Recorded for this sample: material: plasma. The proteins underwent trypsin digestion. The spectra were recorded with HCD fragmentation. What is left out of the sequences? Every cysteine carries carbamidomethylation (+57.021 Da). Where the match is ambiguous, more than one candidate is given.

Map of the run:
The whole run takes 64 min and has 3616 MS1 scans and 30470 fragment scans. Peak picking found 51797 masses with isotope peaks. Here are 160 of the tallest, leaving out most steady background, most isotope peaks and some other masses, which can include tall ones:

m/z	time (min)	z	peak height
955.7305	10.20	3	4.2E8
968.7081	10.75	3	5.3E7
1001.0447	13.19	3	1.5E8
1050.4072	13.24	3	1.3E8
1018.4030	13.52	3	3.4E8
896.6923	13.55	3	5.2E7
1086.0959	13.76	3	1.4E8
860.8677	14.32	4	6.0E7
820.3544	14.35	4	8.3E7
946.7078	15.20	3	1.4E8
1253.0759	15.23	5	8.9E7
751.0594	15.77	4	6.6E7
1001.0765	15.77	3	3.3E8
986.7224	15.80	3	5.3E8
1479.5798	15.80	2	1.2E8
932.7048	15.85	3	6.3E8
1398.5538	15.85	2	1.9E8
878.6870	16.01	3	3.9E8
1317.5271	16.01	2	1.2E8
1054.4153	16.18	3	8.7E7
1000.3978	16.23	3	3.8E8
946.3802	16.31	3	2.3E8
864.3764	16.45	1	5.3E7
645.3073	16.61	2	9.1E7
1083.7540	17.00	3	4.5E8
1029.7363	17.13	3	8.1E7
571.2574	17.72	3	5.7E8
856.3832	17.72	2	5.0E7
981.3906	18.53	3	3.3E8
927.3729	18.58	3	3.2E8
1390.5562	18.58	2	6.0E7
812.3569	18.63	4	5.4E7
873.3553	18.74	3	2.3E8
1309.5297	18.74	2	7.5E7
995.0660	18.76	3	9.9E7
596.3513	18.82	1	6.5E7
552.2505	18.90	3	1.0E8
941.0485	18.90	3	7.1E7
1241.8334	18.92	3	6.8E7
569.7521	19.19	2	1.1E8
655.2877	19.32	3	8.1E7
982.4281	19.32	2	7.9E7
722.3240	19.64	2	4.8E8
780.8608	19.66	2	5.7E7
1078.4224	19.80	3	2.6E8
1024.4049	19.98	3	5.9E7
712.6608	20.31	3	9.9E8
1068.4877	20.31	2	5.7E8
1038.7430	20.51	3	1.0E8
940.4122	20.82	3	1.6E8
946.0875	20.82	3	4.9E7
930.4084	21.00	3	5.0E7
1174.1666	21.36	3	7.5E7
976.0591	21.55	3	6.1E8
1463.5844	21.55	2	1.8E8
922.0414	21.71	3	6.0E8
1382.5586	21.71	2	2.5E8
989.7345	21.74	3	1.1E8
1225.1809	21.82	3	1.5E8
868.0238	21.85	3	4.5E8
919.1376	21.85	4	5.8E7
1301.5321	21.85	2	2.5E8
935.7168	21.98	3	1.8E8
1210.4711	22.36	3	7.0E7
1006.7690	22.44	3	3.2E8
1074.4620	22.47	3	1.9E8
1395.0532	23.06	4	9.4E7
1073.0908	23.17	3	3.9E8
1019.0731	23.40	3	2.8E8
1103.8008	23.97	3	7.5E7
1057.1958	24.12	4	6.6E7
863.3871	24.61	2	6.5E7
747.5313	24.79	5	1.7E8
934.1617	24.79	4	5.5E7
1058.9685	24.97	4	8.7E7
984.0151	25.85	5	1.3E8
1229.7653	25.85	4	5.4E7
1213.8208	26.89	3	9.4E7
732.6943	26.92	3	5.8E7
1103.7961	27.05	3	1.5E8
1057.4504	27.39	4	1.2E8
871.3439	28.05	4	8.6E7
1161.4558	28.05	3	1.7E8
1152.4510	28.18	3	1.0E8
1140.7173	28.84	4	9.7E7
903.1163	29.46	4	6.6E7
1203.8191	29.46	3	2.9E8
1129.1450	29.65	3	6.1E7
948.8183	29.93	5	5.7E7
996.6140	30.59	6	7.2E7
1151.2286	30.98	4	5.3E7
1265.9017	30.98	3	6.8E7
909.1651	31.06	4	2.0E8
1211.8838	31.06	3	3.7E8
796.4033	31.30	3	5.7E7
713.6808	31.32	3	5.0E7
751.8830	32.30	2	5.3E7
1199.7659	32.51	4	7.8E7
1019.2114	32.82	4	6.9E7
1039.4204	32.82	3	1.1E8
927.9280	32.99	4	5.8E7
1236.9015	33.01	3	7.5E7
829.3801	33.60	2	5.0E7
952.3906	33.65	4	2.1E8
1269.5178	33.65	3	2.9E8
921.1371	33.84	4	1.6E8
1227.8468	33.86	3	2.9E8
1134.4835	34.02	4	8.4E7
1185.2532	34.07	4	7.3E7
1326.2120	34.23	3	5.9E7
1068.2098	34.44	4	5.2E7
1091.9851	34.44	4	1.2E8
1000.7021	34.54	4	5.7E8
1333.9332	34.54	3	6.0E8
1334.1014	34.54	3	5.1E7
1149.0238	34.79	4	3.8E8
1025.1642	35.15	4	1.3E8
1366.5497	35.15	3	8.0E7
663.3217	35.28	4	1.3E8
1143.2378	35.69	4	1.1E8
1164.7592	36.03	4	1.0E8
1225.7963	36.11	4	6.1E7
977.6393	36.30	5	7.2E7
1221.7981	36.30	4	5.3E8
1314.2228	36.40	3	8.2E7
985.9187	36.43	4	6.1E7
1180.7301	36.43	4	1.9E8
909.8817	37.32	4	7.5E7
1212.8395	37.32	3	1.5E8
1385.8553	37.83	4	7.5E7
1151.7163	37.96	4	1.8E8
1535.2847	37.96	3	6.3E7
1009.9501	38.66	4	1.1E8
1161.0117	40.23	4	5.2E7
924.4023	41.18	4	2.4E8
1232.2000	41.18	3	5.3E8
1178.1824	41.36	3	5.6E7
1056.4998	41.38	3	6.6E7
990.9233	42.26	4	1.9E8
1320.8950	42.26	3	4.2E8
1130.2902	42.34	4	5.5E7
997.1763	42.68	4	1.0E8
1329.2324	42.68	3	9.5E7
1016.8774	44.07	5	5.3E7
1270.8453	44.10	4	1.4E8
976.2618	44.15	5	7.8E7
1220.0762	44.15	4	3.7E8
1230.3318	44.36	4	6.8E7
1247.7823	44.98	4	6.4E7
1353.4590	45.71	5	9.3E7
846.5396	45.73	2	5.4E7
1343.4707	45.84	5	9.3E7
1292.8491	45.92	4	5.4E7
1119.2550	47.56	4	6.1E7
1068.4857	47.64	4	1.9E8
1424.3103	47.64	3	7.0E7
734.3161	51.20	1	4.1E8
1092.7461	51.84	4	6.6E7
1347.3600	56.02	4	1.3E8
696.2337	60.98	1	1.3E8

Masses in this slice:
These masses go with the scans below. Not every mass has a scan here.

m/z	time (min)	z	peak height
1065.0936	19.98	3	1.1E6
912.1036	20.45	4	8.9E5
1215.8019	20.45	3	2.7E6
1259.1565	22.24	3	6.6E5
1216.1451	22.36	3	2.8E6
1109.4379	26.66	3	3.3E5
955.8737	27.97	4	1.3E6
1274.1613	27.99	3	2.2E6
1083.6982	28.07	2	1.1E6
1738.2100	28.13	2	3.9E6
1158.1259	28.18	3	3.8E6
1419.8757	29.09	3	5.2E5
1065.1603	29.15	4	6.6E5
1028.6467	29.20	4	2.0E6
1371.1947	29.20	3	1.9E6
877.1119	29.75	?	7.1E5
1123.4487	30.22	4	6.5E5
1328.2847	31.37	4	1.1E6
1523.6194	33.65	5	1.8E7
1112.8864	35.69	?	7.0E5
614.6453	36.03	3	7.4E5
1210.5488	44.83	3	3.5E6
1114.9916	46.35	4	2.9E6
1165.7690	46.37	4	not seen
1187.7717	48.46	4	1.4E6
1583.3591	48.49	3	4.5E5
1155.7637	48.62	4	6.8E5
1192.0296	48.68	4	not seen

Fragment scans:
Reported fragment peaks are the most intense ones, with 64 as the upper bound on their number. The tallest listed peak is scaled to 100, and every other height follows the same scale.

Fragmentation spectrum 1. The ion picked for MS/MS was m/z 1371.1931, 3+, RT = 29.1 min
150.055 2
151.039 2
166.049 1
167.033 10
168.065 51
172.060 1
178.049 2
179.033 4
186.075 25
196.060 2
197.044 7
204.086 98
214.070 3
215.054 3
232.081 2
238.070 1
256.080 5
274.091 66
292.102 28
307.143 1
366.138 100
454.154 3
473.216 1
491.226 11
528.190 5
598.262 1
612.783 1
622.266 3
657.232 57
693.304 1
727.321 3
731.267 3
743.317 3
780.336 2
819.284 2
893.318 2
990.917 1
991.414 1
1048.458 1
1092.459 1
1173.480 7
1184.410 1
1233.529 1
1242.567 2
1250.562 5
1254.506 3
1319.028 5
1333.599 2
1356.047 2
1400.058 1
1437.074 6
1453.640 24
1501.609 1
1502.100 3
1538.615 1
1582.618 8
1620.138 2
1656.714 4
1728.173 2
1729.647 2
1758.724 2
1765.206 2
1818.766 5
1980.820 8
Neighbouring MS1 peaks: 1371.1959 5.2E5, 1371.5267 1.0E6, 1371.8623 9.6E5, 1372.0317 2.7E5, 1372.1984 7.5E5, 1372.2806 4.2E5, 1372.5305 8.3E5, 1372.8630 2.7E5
Peaks accounted for:
- HexNAc-2H2O, 168.065
- HexNAc-H2O, 186.075
- HexNAc, 204.086
- NeuAc-H2O, 274.091
- NeuAc, 292.102
- y2, 307.143
- HexHexNAc, 366.138
- y4-H2O, 473.216
- y4, 491.226
- Hex2HexNAc, 528.190
- y5, 622.266
- HexHexNAcNeuAc, 657.232
- y6, 693.304
- Y1^2, 727.321
- b7-NH3, 743.317
- y7, 780.336
- Y4^2, 990.917
- Y4^2 isotope, 991.414
- Y0, 1250.562
- Y1, 1453.640
- Y2, 1656.714
- Y3, 1818.766
- Y4, 1980.820
Proposed sequence: LGN(+2861.00)WSAMPSCK (prob. 90%)

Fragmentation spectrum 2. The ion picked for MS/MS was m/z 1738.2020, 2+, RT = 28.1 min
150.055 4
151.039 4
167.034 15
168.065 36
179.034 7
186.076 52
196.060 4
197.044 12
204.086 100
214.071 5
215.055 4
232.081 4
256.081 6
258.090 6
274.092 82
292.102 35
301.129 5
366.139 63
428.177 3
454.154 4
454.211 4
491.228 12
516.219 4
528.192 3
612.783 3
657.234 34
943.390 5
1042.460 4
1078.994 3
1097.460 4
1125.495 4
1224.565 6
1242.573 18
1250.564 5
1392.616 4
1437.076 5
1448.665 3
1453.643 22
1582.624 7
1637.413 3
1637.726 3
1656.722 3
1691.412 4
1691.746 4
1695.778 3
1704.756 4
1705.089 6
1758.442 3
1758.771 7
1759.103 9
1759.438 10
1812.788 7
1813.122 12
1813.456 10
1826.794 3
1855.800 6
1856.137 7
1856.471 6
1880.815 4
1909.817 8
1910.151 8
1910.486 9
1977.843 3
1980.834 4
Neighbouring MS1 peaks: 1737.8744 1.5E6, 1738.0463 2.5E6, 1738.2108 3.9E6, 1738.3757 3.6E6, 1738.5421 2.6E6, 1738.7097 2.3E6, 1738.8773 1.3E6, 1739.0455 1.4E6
Peaks accounted for: nothing assigned
Proposed sequence: no reliable match

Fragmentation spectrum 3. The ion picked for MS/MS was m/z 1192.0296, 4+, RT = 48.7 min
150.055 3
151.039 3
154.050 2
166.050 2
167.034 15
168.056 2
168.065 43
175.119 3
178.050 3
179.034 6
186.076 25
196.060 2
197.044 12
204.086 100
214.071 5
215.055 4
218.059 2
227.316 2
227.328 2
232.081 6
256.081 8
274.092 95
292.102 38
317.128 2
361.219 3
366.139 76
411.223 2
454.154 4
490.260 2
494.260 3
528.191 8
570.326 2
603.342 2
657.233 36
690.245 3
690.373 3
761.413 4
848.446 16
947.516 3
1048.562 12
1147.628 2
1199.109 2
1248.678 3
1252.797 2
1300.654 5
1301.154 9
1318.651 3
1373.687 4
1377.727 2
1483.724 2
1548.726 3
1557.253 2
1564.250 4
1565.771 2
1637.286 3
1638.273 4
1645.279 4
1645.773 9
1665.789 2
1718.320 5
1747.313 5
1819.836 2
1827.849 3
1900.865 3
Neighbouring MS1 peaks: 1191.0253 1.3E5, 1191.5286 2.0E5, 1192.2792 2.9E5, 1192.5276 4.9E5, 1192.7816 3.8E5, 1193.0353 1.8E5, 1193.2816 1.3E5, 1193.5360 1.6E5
Peaks accounted for:
- HexNAc-2H2O, 168.065
- y1, 175.119
- HexNAc-H2O, 186.076
- HexNAc, 204.086
- b2, 218.059
- NeuAc-H2O, 274.092
- NeuAc, 292.102
- b3, 317.128
- y3, 361.219
- HexHexNAc, 366.139
- y4, 490.260
- Hex2HexNAc, 528.191
- y5, 603.342
- HexHexNAcNeuAc, 657.233
- y6, 690.373
- y7, 761.413
- y8, 848.446
- y9, 947.516
- y10, 1048.562
- y11, 1147.628
- Y0^2, 1199.109
- y12, 1248.678
- Y1^2, 1300.654
- Y1^2 isotope, 1301.154
- Y1+Fuc^2, 1373.687
- y13, 1377.727
- Y4^2, 1564.250
- Y5^2, 1645.279
- Y5^2 isotope, 1645.773
Proposed sequence: GCVLLSYLNETVTVSASLESVR carrying about 2368 Da of N-glycan of unsettled composition (prob. 90%)

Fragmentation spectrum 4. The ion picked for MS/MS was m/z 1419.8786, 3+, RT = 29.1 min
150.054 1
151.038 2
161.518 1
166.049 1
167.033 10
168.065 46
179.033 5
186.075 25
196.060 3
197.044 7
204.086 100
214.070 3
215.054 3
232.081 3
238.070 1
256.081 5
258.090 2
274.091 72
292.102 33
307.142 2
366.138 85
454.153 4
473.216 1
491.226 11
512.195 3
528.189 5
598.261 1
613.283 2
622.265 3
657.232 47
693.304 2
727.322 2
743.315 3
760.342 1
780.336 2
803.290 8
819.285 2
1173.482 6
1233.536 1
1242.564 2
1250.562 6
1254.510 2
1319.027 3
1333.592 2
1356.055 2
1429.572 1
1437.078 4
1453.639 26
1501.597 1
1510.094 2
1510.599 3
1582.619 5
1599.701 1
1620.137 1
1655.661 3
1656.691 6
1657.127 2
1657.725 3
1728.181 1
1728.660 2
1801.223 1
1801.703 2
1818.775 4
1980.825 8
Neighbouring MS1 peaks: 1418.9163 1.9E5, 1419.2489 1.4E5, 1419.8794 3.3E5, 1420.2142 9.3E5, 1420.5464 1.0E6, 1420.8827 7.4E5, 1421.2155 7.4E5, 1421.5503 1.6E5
Peaks accounted for:
- HexNAc-2H2O, 168.065
- HexNAc-H2O, 186.075
- HexNAc, 204.086
- NeuAc-H2O, 274.091
- NeuAc, 292.102
- y2, 307.142
- HexHexNAc, 366.138
- y4-H2O, 473.216
- y4, 491.226
- HexHexNAcFuc, 512.195
- Hex2HexNAc, 528.189
- y5, 622.265
- HexHexNAcNeuAc, 657.232
- y6, 693.304
- Y1^2, 727.322
- b7-NH3, 743.315
- b7, 760.342
- y7, 780.336
- Y0, 1250.562
- Y1, 1453.639
- Y1+Fuc, 1599.701
- Y3, 1818.775
- Y4, 1980.825
Proposed sequence: LGN(+3007.06)WSAMPSCK (prob. 90%)

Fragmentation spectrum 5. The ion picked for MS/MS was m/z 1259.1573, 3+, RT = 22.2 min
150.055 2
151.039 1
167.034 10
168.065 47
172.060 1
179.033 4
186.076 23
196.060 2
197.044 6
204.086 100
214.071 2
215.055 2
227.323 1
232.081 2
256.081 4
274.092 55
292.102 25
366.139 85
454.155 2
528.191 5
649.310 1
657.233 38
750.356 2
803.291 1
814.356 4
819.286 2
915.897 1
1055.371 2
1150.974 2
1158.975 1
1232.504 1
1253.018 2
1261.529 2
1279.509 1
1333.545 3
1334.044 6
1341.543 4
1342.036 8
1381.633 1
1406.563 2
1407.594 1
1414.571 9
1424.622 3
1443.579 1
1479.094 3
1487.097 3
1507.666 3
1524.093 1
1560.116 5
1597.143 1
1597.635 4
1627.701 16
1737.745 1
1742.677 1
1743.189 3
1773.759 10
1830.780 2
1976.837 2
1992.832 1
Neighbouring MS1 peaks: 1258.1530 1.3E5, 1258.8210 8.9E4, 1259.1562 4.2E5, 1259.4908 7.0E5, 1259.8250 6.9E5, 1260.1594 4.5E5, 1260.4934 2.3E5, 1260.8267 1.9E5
Peaks accounted for: nothing assigned
Proposed sequence: none found

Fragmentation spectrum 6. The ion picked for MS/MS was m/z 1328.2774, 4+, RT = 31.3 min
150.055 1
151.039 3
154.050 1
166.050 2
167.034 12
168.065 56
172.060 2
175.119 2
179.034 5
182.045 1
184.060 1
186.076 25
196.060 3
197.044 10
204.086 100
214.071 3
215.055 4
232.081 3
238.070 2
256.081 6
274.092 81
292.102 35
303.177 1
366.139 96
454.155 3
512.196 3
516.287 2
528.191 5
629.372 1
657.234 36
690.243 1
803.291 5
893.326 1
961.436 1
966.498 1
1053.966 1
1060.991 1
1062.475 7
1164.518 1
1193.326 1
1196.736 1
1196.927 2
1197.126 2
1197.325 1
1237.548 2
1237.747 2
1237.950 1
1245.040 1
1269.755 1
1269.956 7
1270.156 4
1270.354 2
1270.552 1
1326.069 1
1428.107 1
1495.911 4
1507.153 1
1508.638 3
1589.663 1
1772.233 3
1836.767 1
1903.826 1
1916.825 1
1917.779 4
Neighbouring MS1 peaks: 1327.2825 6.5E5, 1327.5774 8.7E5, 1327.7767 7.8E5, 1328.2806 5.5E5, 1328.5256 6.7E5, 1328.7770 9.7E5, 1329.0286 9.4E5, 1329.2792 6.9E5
Peaks accounted for:
- HexNAc-2H2O, 168.065
- y1, 175.119
- HexNAc-H2O, 186.076
- HexNAc, 204.086
- NeuAc-H2O, 274.092
- NeuAc, 292.102
- y2, 303.177
- HexHexNAc, 366.139
- HexHexNAcFuc, 512.196
- y4, 516.287
- Hex2HexNAc, 528.191
- y5, 629.372
- HexHexNAcNeuAc, 657.234
- y8, 966.498
- Y1^2, 1062.475
- Y3^2, 1245.040
- Y4^2, 1326.069
Proposed sequence: QNQCFYNSSYLNVQR with an N-glycan of about 3389 Da, composition not settled (prob. 90%)

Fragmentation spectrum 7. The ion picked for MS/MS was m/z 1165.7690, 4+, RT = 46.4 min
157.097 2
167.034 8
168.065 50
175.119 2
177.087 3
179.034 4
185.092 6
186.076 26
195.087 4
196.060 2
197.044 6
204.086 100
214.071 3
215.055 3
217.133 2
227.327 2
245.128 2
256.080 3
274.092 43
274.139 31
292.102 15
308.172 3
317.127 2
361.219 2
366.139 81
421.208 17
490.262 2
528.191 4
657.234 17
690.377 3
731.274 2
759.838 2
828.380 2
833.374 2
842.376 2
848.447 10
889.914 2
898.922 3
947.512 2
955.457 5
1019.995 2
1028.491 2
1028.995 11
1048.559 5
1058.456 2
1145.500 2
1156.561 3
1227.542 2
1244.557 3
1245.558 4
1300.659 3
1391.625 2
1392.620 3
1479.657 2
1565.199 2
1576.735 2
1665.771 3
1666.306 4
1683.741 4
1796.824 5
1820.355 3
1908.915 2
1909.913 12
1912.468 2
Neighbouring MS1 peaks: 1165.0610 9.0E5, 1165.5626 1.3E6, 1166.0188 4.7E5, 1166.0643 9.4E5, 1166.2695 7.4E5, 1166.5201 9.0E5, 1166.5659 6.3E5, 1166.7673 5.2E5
Peaks accounted for: nothing assigned
Proposed sequence: unassigned

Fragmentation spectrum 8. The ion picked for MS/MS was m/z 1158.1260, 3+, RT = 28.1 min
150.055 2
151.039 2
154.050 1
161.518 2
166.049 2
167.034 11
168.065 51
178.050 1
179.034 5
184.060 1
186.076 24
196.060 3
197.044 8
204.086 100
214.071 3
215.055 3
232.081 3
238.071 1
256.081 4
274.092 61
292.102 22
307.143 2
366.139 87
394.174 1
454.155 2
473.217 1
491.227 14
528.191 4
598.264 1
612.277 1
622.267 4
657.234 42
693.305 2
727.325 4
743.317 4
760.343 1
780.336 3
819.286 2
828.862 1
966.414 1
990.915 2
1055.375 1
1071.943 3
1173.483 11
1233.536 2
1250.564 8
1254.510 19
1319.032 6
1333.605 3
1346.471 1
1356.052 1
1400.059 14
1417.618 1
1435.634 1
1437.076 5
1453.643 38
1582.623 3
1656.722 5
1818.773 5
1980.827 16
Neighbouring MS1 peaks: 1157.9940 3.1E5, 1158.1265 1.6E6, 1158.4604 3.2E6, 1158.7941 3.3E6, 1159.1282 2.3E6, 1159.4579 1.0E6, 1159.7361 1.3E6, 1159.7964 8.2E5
Peaks accounted for:
- HexNAc-2H2O, 168.065
- HexNAc-H2O, 186.076
- HexNAc, 204.086
- NeuAc-H2O, 274.092
- NeuAc, 292.102
- y2, 307.143
- HexHexNAc, 366.139
- y3, 394.174
- y4-H2O, 473.217
- y4, 491.227
- Hex2HexNAc, 528.191
- b6-NH3, 612.277
- y5, 622.267
- HexHexNAcNeuAc, 657.234
- y6, 693.305
- Y1^2, 727.325
- b7-NH3, 743.317
- b7, 760.343
- y7, 780.336
- Y2^2, 828.862
- y8, 966.414
- Y4^2, 990.915
- Y5^2, 1071.943
- Y0, 1250.564
- Y1, 1453.643
- Y2, 1656.722
- Y3, 1818.773
- Y4, 1980.827
Proposed sequence: LGNWSAMPSCK plus an N-glycan near 2222 Da; its composition is open (prob. 90%)

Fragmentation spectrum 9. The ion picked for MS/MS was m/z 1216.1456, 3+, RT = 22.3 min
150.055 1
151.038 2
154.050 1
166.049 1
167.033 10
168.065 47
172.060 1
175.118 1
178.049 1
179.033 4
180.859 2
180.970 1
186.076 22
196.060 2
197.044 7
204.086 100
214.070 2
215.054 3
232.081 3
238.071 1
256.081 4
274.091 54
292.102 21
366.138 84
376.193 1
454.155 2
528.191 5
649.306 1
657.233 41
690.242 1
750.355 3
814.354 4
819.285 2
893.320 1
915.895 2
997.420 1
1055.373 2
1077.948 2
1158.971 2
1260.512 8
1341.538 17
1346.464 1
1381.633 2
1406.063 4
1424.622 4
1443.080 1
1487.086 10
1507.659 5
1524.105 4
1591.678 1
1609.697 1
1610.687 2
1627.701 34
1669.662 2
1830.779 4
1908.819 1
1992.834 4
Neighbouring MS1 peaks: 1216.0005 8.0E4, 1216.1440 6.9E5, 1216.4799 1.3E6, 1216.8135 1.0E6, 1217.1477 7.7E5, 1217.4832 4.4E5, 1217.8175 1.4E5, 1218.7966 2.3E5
Peaks accounted for:
- HexNAc-2H2O, 168.065
- y1, 175.118
- HexNAc-H2O, 186.076
- HexNAc, 204.086
- NeuAc-H2O, 274.091
- NeuAc, 292.102
- HexHexNAc, 366.138
- y3, 376.193
- Hex2HexNAc, 528.191
- y5, 649.306
- HexHexNAcNeuAc, 657.233
- y6, 750.355
- Y1^2, 814.354
- Y2^2, 915.895
- Y4^2, 1077.948
- Y5^2, 1158.971
- Y0, 1424.622
- Y1, 1627.701
- Y2, 1830.779
- Y3, 1992.834
Proposed sequence: MDGASNVTCINSR carrying about 2222 Da of N-glycan of unsettled composition (prob. 90%)

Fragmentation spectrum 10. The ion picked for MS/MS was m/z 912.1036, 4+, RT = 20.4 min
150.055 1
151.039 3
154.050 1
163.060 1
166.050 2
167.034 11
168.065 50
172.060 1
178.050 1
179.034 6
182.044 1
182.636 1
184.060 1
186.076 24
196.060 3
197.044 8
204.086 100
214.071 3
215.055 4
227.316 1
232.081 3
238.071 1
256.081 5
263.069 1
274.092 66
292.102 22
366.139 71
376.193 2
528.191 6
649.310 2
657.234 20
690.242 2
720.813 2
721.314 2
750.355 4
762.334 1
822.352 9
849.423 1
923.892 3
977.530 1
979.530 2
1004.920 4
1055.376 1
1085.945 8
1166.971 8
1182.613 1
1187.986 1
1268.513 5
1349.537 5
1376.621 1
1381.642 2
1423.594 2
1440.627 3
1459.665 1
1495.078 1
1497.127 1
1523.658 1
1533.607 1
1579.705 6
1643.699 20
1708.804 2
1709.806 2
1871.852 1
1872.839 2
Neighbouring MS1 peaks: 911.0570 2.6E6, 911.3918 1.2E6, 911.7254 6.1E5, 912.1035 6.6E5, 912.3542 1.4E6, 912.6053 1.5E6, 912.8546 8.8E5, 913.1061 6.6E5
Peaks accounted for:
- HexNAc-2H2O, 168.065
- HexNAc-H2O, 186.076
- HexNAc, 204.086
- b2, 263.069
- NeuAc-H2O, 274.092
- NeuAc, 292.102
- HexHexNAc, 366.139
- y3, 376.193
- Hex2HexNAc, 528.191
- y5, 649.310
- HexHexNAcNeuAc, 657.234
- Y0^2, 720.813
- Y0^2 isotope, 721.314
- y6, 750.355
- Y1^2, 822.352
- y7, 849.423
- Y2^2, 923.892
- Y3^2, 1004.920
- Y4^2, 1085.945
- Y5^2, 1166.971
- Y0, 1440.627
- Y1, 1643.699
Proposed sequence: M(+15.99)DGASN(+2204.77)VTCINSR (prob. 90%)

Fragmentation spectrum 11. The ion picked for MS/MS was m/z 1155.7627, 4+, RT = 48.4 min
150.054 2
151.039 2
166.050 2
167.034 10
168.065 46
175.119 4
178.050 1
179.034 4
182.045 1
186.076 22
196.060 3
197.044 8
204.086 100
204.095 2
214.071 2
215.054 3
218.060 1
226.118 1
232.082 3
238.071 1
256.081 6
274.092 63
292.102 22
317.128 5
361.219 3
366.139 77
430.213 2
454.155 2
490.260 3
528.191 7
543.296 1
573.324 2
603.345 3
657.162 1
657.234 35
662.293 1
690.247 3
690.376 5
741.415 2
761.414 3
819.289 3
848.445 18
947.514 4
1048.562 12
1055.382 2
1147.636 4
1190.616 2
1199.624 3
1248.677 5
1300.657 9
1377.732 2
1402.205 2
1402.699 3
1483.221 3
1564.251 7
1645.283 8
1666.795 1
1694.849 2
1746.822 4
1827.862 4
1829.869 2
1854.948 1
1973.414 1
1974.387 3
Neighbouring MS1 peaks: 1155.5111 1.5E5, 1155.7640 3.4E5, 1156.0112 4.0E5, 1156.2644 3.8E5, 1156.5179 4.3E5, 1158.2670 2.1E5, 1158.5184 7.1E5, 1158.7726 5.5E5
Peaks accounted for:
- HexNAc-2H2O, 168.065
- y1, 175.119
- HexNAc-H2O, 186.076
- HexNAc, 204.086
- b2, 218.060
- b3, 317.128
- y3, 361.219
- HexHexNAc, 366.139
- b4, 430.213
- y4, 490.260
- Hex2HexNAc, 528.191
- b5, 543.296
- y5, 603.345
- y6, 690.376
- y7, 761.414
- y8, 848.445
- y9, 947.514
- y10, 1048.562
- y11, 1147.636
- y12, 1248.677
- Y1^2, 1300.657
- y13, 1377.732
- Y2^2, 1402.205
- Y2^2 isotope, 1402.699
- Y3^2, 1483.221
- Y4^2, 1564.251
- Y5^2, 1645.283
- y17, 1854.948
Proposed sequence: GCVLLSYLNETVTVSASLESVR with an N-glycan of about 2223 Da, composition not settled (prob. 90%)

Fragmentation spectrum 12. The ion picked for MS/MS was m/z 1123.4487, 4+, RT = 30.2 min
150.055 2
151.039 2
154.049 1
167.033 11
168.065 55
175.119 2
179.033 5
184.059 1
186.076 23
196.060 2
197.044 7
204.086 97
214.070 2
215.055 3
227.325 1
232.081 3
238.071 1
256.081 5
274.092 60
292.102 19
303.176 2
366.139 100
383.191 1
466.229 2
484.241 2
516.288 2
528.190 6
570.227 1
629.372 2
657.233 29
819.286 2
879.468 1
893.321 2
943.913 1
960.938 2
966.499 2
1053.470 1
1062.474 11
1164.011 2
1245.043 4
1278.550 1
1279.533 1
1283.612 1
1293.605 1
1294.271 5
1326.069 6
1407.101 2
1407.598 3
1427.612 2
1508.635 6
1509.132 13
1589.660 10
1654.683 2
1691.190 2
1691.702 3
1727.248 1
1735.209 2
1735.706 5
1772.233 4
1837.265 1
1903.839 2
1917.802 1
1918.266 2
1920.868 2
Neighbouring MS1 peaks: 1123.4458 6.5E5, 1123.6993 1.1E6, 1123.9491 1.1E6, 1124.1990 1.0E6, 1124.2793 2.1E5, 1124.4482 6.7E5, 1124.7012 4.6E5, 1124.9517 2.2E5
Peaks accounted for:
- HexNAc-2H2O, 168.065
- y1, 175.119
- HexNAc-H2O, 186.076
- HexNAc, 204.086
- NeuAc-H2O, 274.092
- NeuAc, 292.102
- y2, 303.176
- HexHexNAc, 366.139
- y4, 516.288
- Hex2HexNAc, 528.190
- y5, 629.372
- HexHexNAcNeuAc, 657.233
- y7, 879.468
- Y0^2, 960.938
- y8, 966.499
- Y1^2, 1062.474
- Y2^2, 1164.011
- Y3^2, 1245.043
- Y4^2, 1326.069
- Y5^2, 1407.101
- Y5^2 isotope, 1407.598
- Y0, 1920.868
Proposed sequence: QNQCFYNSSYLNVQR and an N-glycan of composition HexNAc5Hex6NeuAc2 (+2569.905 Da), position not fixed by the fragments (prob. 90%)

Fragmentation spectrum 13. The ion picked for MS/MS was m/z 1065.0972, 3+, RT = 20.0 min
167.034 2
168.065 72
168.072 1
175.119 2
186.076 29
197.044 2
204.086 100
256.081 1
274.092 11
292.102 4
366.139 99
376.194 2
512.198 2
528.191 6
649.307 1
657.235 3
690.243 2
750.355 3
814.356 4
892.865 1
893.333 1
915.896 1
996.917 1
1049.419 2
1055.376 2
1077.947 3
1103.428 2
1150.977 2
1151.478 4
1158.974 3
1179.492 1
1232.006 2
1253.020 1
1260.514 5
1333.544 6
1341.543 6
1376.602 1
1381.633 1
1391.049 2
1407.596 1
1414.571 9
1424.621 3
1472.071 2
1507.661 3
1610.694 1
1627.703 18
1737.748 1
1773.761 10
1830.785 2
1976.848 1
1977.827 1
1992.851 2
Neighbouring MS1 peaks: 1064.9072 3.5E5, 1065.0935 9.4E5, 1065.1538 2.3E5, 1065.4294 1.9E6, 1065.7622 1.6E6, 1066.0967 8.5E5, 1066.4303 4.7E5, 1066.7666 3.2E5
Peaks accounted for:
- HexNAc-2H2O, 168.065
- y1, 175.119
- HexNAc-H2O, 186.076
- HexNAc, 204.086
- HexHexNAc, 366.139
- y3, 376.194
- HexHexNAcFuc, 512.198
- Hex2HexNAc, 528.191
- y5, 649.307
- y6, 750.355
- Y1^2, 814.356
- Y2^2, 915.896
- Y3^2, 996.917
- Y4^2, 1077.947
- Y5^2, 1158.974
- Y0, 1424.621
- Y1, 1627.703
- Y1+Fuc, 1773.761
- Y2, 1830.785
- Y2+Fuc, 1976.848
- Y3, 1992.851
Proposed sequence: MDGASNVTCINSR carrying about 1769 Da of N-glycan of unsettled composition (prob. 90%)

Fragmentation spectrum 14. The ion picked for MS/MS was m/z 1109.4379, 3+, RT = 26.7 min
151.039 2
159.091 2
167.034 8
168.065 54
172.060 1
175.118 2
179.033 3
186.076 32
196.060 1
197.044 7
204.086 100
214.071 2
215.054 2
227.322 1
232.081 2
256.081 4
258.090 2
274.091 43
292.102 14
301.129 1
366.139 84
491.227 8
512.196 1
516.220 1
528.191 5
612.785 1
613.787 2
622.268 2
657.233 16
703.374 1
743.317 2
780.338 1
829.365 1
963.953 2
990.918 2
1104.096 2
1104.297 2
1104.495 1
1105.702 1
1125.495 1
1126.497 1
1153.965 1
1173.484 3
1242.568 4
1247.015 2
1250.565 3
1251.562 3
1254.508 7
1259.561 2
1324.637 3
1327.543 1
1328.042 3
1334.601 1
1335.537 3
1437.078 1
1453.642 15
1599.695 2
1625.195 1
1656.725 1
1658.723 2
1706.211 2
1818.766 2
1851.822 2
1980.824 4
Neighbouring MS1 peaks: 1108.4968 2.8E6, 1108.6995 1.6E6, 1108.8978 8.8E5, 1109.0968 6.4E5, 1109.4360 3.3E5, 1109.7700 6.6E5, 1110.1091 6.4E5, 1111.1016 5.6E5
Peaks accounted for:
- Imm-W, 159.091
- HexNAc-2H2O, 168.065
- HexNAc-H2O, 186.076
- HexNAc, 204.086
- NeuAc-H2O, 274.091
- NeuAc, 292.102
- int. NW, 301.129
- HexHexNAc, 366.139
- y4, 491.227
- Hex2HexNAc, 528.191
- y5, 622.268
- HexHexNAcNeuAc, 657.233
- b7-NH3, 743.317
- y7, 780.338
- Y4^2, 990.918
- Y0, 1250.565
- Y0 isotope, 1251.562
- Y1, 1453.642
- Y2, 1656.725
- Y3, 1818.766
- Y4, 1980.824
Proposed sequence: LGNWSAMPSCK plus an N-glycan near 2076 Da; its composition is open (prob. 90%)

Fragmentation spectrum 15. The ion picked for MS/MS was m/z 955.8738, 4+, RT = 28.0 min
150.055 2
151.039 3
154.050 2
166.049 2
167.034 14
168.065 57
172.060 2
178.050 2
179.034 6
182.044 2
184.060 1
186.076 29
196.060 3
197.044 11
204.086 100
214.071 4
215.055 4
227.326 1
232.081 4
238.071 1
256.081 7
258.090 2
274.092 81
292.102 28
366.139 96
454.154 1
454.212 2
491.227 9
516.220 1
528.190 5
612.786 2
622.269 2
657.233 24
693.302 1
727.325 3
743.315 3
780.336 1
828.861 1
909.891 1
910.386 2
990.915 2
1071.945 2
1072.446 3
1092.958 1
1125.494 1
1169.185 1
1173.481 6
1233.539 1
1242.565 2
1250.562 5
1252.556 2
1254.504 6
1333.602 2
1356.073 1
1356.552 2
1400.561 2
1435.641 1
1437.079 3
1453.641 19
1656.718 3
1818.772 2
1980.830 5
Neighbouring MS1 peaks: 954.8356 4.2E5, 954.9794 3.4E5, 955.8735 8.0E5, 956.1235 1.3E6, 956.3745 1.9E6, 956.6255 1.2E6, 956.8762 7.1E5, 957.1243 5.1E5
Peaks accounted for:
- HexNAc-2H2O, 168.065
- HexNAc-H2O, 186.076
- HexNAc, 204.086
- NeuAc-H2O, 274.092
- NeuAc, 292.102
- HexHexNAc, 366.139
- b4-NH3, 454.212
- y4, 491.227
- Hex2HexNAc, 528.190
- y5, 622.269
- HexHexNAcNeuAc, 657.233
- y6, 693.302
- Y1^2, 727.325
- b7-NH3, 743.315
- y7, 780.336
- Y2^2, 828.861
- Y3^2, 909.891
- Y3^2 isotope, 910.386
- Y4^2, 990.915
- Y5^2, 1071.945
- Y5^2 isotope, 1072.446
- Y0, 1250.562
- Y1, 1453.641
- Y2, 1656.718
- Y3, 1818.772
- Y4, 1980.830
Proposed sequence: LGN(+2569.90)WSAMPSCK (prob. 90%)

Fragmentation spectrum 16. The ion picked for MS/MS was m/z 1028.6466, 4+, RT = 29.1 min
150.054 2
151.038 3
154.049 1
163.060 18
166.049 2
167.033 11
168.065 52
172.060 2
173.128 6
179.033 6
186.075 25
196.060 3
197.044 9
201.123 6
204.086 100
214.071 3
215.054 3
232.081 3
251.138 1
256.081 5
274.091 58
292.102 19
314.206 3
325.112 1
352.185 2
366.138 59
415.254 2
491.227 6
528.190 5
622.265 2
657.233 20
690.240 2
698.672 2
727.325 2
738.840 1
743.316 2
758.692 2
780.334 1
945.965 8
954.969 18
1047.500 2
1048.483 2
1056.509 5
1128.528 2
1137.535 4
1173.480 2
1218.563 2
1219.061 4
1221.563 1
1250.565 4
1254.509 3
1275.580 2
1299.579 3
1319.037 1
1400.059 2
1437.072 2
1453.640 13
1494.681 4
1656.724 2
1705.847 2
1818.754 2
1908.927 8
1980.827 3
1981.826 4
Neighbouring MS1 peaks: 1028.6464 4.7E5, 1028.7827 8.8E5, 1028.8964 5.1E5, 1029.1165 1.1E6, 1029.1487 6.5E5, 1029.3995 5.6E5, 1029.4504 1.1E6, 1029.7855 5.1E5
Peaks accounted for:
- HexNAc-2H2O, 168.065
- HexNAc-H2O, 186.075
- HexNAc, 204.086
- NeuAc-H2O, 274.091
- NeuAc, 292.102
- HexHexNAc, 366.138
- y4, 491.227
- Hex2HexNAc, 528.190
- y5, 622.265
- HexHexNAcNeuAc, 657.233
- Y1^2, 727.325
- b7-NH3, 743.316
- y7, 780.334
- Y0, 1250.565
- Y1, 1453.640
- Y2, 1656.724
- Y3, 1818.754
- Y4, 1980.827
- Y4 isotope, 1981.826
Proposed sequence: LGN(+2861.00)WSAMPSCK (prob. 90%)

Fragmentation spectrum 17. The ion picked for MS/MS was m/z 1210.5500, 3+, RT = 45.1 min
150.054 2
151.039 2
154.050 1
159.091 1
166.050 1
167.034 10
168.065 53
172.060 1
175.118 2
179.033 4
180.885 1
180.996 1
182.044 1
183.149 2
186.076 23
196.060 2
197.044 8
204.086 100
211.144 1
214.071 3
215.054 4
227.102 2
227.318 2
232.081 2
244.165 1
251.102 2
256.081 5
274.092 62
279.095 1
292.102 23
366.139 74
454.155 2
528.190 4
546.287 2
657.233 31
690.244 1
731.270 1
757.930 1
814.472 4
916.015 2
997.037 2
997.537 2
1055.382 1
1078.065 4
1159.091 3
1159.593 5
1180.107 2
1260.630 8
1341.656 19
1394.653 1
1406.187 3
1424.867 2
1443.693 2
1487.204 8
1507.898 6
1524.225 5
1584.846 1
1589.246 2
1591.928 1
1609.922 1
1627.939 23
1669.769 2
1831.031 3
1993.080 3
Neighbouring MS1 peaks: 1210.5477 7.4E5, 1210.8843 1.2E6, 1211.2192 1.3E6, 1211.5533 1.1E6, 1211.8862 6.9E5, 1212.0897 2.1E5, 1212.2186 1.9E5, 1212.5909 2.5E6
Peaks accounted for: nothing assigned
Proposed sequence: no confident match

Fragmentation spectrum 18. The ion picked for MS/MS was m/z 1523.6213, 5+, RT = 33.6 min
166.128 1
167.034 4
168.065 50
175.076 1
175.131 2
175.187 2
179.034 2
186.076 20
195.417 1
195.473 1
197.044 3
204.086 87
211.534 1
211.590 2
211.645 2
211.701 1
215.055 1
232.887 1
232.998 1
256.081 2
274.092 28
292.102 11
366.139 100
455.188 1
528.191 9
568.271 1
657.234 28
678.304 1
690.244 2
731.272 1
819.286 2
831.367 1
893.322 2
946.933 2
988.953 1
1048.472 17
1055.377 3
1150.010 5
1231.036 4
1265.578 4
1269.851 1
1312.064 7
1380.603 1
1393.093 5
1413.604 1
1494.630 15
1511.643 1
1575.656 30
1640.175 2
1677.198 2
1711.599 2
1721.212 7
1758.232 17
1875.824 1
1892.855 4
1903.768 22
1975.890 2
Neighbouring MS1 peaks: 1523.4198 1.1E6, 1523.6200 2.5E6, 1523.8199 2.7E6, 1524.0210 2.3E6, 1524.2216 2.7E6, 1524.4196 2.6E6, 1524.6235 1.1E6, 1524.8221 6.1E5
Peaks accounted for: nothing assigned
Proposed sequence: no reliable match

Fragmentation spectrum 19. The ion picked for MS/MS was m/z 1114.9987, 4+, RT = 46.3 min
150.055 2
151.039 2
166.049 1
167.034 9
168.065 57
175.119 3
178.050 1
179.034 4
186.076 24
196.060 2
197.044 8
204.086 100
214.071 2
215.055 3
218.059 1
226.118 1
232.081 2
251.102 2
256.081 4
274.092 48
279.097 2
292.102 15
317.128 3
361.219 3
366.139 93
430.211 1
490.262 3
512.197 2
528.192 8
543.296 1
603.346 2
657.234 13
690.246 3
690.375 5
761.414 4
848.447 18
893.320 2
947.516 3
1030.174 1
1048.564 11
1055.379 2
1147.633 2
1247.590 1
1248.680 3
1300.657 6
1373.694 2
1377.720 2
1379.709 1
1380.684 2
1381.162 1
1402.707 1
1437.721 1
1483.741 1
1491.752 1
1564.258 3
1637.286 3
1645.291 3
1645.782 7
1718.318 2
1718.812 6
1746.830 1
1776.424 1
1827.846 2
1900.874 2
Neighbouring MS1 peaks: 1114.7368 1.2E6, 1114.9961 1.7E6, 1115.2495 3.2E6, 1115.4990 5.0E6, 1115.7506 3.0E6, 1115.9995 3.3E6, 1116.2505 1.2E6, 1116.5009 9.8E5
Peaks accounted for:
- HexNAc-2H2O, 168.065
- y1, 175.119
- HexNAc-H2O, 186.076
- HexNAc, 204.086
- b2, 218.059
- int. SY, 251.102
- NeuAc-H2O, 274.092
- NeuAc, 292.102
- b3, 317.128
- y3, 361.219
- HexHexNAc, 366.139
- b4, 430.211
- y4, 490.262
- HexHexNAcFuc, 512.197
- Hex2HexNAc, 528.192
- b5, 543.296
- y5, 603.346
- HexHexNAcNeuAc, 657.234
- y6, 690.375
- y7, 761.414
- y8, 848.447
- y9, 947.516
- y10, 1048.564
- y11, 1147.633
- y12, 1248.680
- Y1^2, 1300.657
- Y1+Fuc^2, 1373.694
- y13, 1377.720
- y14, 1491.752
- Y4^2, 1564.258
- Y5^2, 1645.291
- Y5^2 isotope, 1645.782
Proposed sequence: GCVLLSYLN(+2059.73)ETVTVSASLESVR (prob. 90%)

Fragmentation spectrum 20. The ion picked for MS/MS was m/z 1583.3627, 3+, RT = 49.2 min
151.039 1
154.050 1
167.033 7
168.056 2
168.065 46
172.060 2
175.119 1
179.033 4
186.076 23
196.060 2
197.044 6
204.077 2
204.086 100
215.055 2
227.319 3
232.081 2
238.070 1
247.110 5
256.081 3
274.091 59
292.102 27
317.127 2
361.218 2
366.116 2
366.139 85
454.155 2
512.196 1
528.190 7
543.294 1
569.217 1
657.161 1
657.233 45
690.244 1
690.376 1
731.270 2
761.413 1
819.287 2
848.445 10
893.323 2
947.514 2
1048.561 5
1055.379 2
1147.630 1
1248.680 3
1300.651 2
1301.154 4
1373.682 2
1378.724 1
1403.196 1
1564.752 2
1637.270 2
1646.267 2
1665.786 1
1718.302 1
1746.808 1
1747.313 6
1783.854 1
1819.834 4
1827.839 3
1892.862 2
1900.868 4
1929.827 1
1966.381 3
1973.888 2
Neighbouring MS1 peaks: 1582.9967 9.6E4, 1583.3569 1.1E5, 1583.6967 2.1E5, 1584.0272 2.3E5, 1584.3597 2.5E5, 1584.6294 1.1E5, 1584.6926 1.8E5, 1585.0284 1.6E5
Peaks accounted for:
- HexNAc-2H2O, 168.065
- y1, 175.119
- HexNAc-H2O, 186.076
- HexNAc, 204.086
- NeuAc-H2O, 274.091
- NeuAc, 292.102
- b3, 317.127
- y3, 361.218
- HexHexNAc, 366.139
- HexHexNAcFuc, 512.196
- Hex2HexNAc, 528.190
- b5, 543.294
- HexHexNAcNeuAc, 657.233
- y6, 690.376
- y7, 761.413
- y8, 848.445
- y9, 947.514
- y10, 1048.561
- y11, 1147.630
- y12, 1248.680
- Y1^2, 1300.651
- Y1^2 isotope, 1301.154
- Y1+Fuc^2, 1373.682
Proposed sequence: GCVLLSYLN(+2350.83)ETVTVSASLESVR (prob. 90%)

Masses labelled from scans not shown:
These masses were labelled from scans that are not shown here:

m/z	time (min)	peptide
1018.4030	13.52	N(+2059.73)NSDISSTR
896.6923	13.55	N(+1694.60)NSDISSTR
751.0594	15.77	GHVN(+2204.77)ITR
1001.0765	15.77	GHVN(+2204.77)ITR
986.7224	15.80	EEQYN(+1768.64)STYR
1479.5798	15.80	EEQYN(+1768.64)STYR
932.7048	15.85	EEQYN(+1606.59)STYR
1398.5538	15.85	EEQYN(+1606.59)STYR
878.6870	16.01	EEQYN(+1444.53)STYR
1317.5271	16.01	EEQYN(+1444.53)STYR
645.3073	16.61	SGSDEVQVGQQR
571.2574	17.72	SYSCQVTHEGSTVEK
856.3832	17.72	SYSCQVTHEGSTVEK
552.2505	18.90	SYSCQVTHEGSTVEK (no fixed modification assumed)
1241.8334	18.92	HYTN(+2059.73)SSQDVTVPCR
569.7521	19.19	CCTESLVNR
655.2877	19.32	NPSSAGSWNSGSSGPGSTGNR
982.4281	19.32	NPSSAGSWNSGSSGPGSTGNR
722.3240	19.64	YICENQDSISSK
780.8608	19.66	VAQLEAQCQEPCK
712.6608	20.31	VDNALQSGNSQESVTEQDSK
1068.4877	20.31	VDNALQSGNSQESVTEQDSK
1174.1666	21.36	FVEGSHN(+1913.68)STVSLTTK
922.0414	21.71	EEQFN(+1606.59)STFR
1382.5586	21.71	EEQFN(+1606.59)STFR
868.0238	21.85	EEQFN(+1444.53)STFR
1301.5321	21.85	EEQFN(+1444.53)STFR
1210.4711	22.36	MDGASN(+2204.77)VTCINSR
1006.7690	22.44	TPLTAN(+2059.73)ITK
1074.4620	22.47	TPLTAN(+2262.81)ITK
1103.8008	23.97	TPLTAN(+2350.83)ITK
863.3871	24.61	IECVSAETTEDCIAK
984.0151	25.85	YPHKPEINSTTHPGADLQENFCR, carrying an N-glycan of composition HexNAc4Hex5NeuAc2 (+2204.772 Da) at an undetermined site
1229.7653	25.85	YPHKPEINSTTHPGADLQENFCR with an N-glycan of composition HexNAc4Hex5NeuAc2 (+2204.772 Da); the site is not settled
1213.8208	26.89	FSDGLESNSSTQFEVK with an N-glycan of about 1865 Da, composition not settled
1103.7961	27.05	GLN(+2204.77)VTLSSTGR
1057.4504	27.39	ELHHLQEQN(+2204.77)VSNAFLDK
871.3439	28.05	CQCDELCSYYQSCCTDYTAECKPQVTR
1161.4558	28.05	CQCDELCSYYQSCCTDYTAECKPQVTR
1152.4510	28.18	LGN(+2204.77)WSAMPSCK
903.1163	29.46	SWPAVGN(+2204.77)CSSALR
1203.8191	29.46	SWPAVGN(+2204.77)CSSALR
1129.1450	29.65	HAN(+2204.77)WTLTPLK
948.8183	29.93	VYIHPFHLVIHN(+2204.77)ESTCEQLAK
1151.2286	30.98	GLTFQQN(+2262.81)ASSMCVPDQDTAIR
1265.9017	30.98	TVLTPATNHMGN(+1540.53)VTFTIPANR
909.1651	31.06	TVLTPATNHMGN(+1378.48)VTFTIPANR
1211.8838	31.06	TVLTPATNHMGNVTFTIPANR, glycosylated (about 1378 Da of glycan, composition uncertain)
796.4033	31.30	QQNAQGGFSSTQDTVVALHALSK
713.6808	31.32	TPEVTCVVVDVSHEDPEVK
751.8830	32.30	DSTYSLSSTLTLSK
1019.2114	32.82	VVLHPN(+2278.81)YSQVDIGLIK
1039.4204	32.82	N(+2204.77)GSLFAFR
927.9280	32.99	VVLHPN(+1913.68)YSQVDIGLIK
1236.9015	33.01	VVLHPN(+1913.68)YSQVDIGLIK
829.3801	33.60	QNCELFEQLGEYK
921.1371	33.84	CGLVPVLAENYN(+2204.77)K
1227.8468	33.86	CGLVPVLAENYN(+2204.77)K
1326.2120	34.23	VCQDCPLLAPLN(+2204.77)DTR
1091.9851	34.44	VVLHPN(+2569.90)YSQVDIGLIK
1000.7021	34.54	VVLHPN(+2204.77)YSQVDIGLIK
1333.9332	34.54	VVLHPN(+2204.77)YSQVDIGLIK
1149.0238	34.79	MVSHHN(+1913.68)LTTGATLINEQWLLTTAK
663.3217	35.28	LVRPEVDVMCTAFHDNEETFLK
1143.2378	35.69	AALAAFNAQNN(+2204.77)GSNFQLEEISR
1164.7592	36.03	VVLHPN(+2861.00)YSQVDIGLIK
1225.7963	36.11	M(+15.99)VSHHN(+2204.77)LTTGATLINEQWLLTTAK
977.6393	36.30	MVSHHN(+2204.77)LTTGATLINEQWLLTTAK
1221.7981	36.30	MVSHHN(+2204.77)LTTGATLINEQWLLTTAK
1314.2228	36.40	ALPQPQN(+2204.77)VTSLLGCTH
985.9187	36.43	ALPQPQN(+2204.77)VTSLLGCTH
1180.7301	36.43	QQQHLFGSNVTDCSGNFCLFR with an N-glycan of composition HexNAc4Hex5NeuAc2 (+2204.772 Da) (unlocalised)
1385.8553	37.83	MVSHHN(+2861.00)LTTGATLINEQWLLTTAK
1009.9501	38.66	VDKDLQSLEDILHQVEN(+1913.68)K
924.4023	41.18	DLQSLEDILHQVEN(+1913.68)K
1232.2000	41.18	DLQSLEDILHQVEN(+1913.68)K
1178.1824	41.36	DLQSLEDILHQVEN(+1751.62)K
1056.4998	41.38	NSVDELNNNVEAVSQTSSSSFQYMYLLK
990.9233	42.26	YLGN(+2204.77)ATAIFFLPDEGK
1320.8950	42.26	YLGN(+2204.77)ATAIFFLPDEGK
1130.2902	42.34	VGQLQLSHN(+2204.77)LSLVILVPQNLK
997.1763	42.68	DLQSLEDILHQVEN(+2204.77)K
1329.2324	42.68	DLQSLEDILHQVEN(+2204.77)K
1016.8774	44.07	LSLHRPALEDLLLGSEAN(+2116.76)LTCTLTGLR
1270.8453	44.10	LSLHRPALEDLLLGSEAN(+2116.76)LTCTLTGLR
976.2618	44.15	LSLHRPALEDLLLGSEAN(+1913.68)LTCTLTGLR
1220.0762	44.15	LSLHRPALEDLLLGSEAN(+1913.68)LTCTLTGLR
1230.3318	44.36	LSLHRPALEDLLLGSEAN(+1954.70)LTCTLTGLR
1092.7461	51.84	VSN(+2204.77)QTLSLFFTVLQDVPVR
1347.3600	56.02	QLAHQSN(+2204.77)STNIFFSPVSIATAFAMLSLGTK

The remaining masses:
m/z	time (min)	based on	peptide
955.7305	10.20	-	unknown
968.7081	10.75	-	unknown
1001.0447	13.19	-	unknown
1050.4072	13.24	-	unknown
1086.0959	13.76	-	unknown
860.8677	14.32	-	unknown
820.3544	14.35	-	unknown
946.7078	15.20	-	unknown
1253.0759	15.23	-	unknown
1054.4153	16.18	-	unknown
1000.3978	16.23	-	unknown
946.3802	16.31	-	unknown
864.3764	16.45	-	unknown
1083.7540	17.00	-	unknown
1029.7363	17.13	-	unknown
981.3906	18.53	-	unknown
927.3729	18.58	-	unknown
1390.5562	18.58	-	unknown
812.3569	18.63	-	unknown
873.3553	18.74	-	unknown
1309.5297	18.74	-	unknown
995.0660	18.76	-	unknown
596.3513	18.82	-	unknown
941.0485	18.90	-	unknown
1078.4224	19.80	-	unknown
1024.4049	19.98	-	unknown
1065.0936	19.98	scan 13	MDGASNVTCINSR carrying about 1769 Da of N-glycan of unsettled composition
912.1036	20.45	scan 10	M(+15.99)DGASN(+2204.77)VTCINSR
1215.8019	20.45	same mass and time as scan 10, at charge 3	M(+15.99)DGASN(+2204.77)VTCINSR
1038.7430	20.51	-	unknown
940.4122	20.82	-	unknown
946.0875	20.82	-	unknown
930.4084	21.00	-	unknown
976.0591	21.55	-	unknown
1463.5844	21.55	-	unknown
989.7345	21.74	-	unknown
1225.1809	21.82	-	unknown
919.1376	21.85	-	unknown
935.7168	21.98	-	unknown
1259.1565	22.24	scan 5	unknown
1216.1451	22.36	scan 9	MDGASNVTCINSR carrying about 2222 Da of N-glycan of unsettled composition
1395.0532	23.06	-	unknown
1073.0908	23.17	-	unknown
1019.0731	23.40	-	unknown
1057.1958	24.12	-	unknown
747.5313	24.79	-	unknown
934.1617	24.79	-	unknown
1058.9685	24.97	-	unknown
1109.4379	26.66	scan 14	LGNWSAMPSCK plus an N-glycan near 2076 Da; its composition is open
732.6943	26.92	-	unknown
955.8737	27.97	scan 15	LGN(+2569.90)WSAMPSCK
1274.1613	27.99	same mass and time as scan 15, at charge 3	LGN(+2569.90)WSAMPSCK
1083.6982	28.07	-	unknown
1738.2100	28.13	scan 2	unknown
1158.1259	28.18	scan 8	LGNWSAMPSCK carrying about 2222 Da of N-glycan of unsettled composition
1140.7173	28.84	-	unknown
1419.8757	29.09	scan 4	LGN(+3007.06)WSAMPSCK
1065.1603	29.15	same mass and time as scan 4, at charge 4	LGN(+3007.06)WSAMPSCK
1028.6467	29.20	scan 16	LGN(+2861.00)WSAMPSCK
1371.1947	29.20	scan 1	LGN(+2861.00)WSAMPSCK
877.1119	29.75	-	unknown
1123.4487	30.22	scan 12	QNQCFYNSSYLNVQR with an N-glycan of composition HexNAc5Hex6NeuAc2 (+2569.905 Da); the site is not settled
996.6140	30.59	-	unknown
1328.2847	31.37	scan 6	QNQCFYNSSYLNVQR plus an N-glycan near 3389 Da; its composition is open
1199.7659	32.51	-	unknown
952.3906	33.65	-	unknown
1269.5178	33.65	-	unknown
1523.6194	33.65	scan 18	unknown
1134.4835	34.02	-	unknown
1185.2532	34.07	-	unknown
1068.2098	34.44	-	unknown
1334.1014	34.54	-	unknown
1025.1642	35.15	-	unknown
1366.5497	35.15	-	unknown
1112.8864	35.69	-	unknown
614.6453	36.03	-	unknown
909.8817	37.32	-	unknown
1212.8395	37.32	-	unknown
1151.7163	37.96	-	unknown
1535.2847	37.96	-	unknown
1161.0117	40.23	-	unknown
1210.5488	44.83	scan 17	unknown
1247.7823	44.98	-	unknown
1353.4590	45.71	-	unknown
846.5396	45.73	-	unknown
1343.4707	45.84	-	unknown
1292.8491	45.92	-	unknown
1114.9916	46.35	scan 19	GCVLLSYLN(+2059.73)ETVTVSASLESVR
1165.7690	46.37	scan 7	unknown
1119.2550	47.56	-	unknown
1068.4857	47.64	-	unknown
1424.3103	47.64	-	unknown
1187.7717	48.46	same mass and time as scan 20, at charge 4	GCVLLSYLN(+2350.83)ETVTVSASLESVR
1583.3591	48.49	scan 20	GCVLLSYLN(+2350.83)ETVTVSASLESVR
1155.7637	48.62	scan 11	GCVLLSYLNETVTVSASLESVR carrying about 2223 Da of N-glycan of unsettled composition
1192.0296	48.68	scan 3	GCVLLSYLNETVTVSASLESVR plus an N-glycan near 2368 Da; its composition is open
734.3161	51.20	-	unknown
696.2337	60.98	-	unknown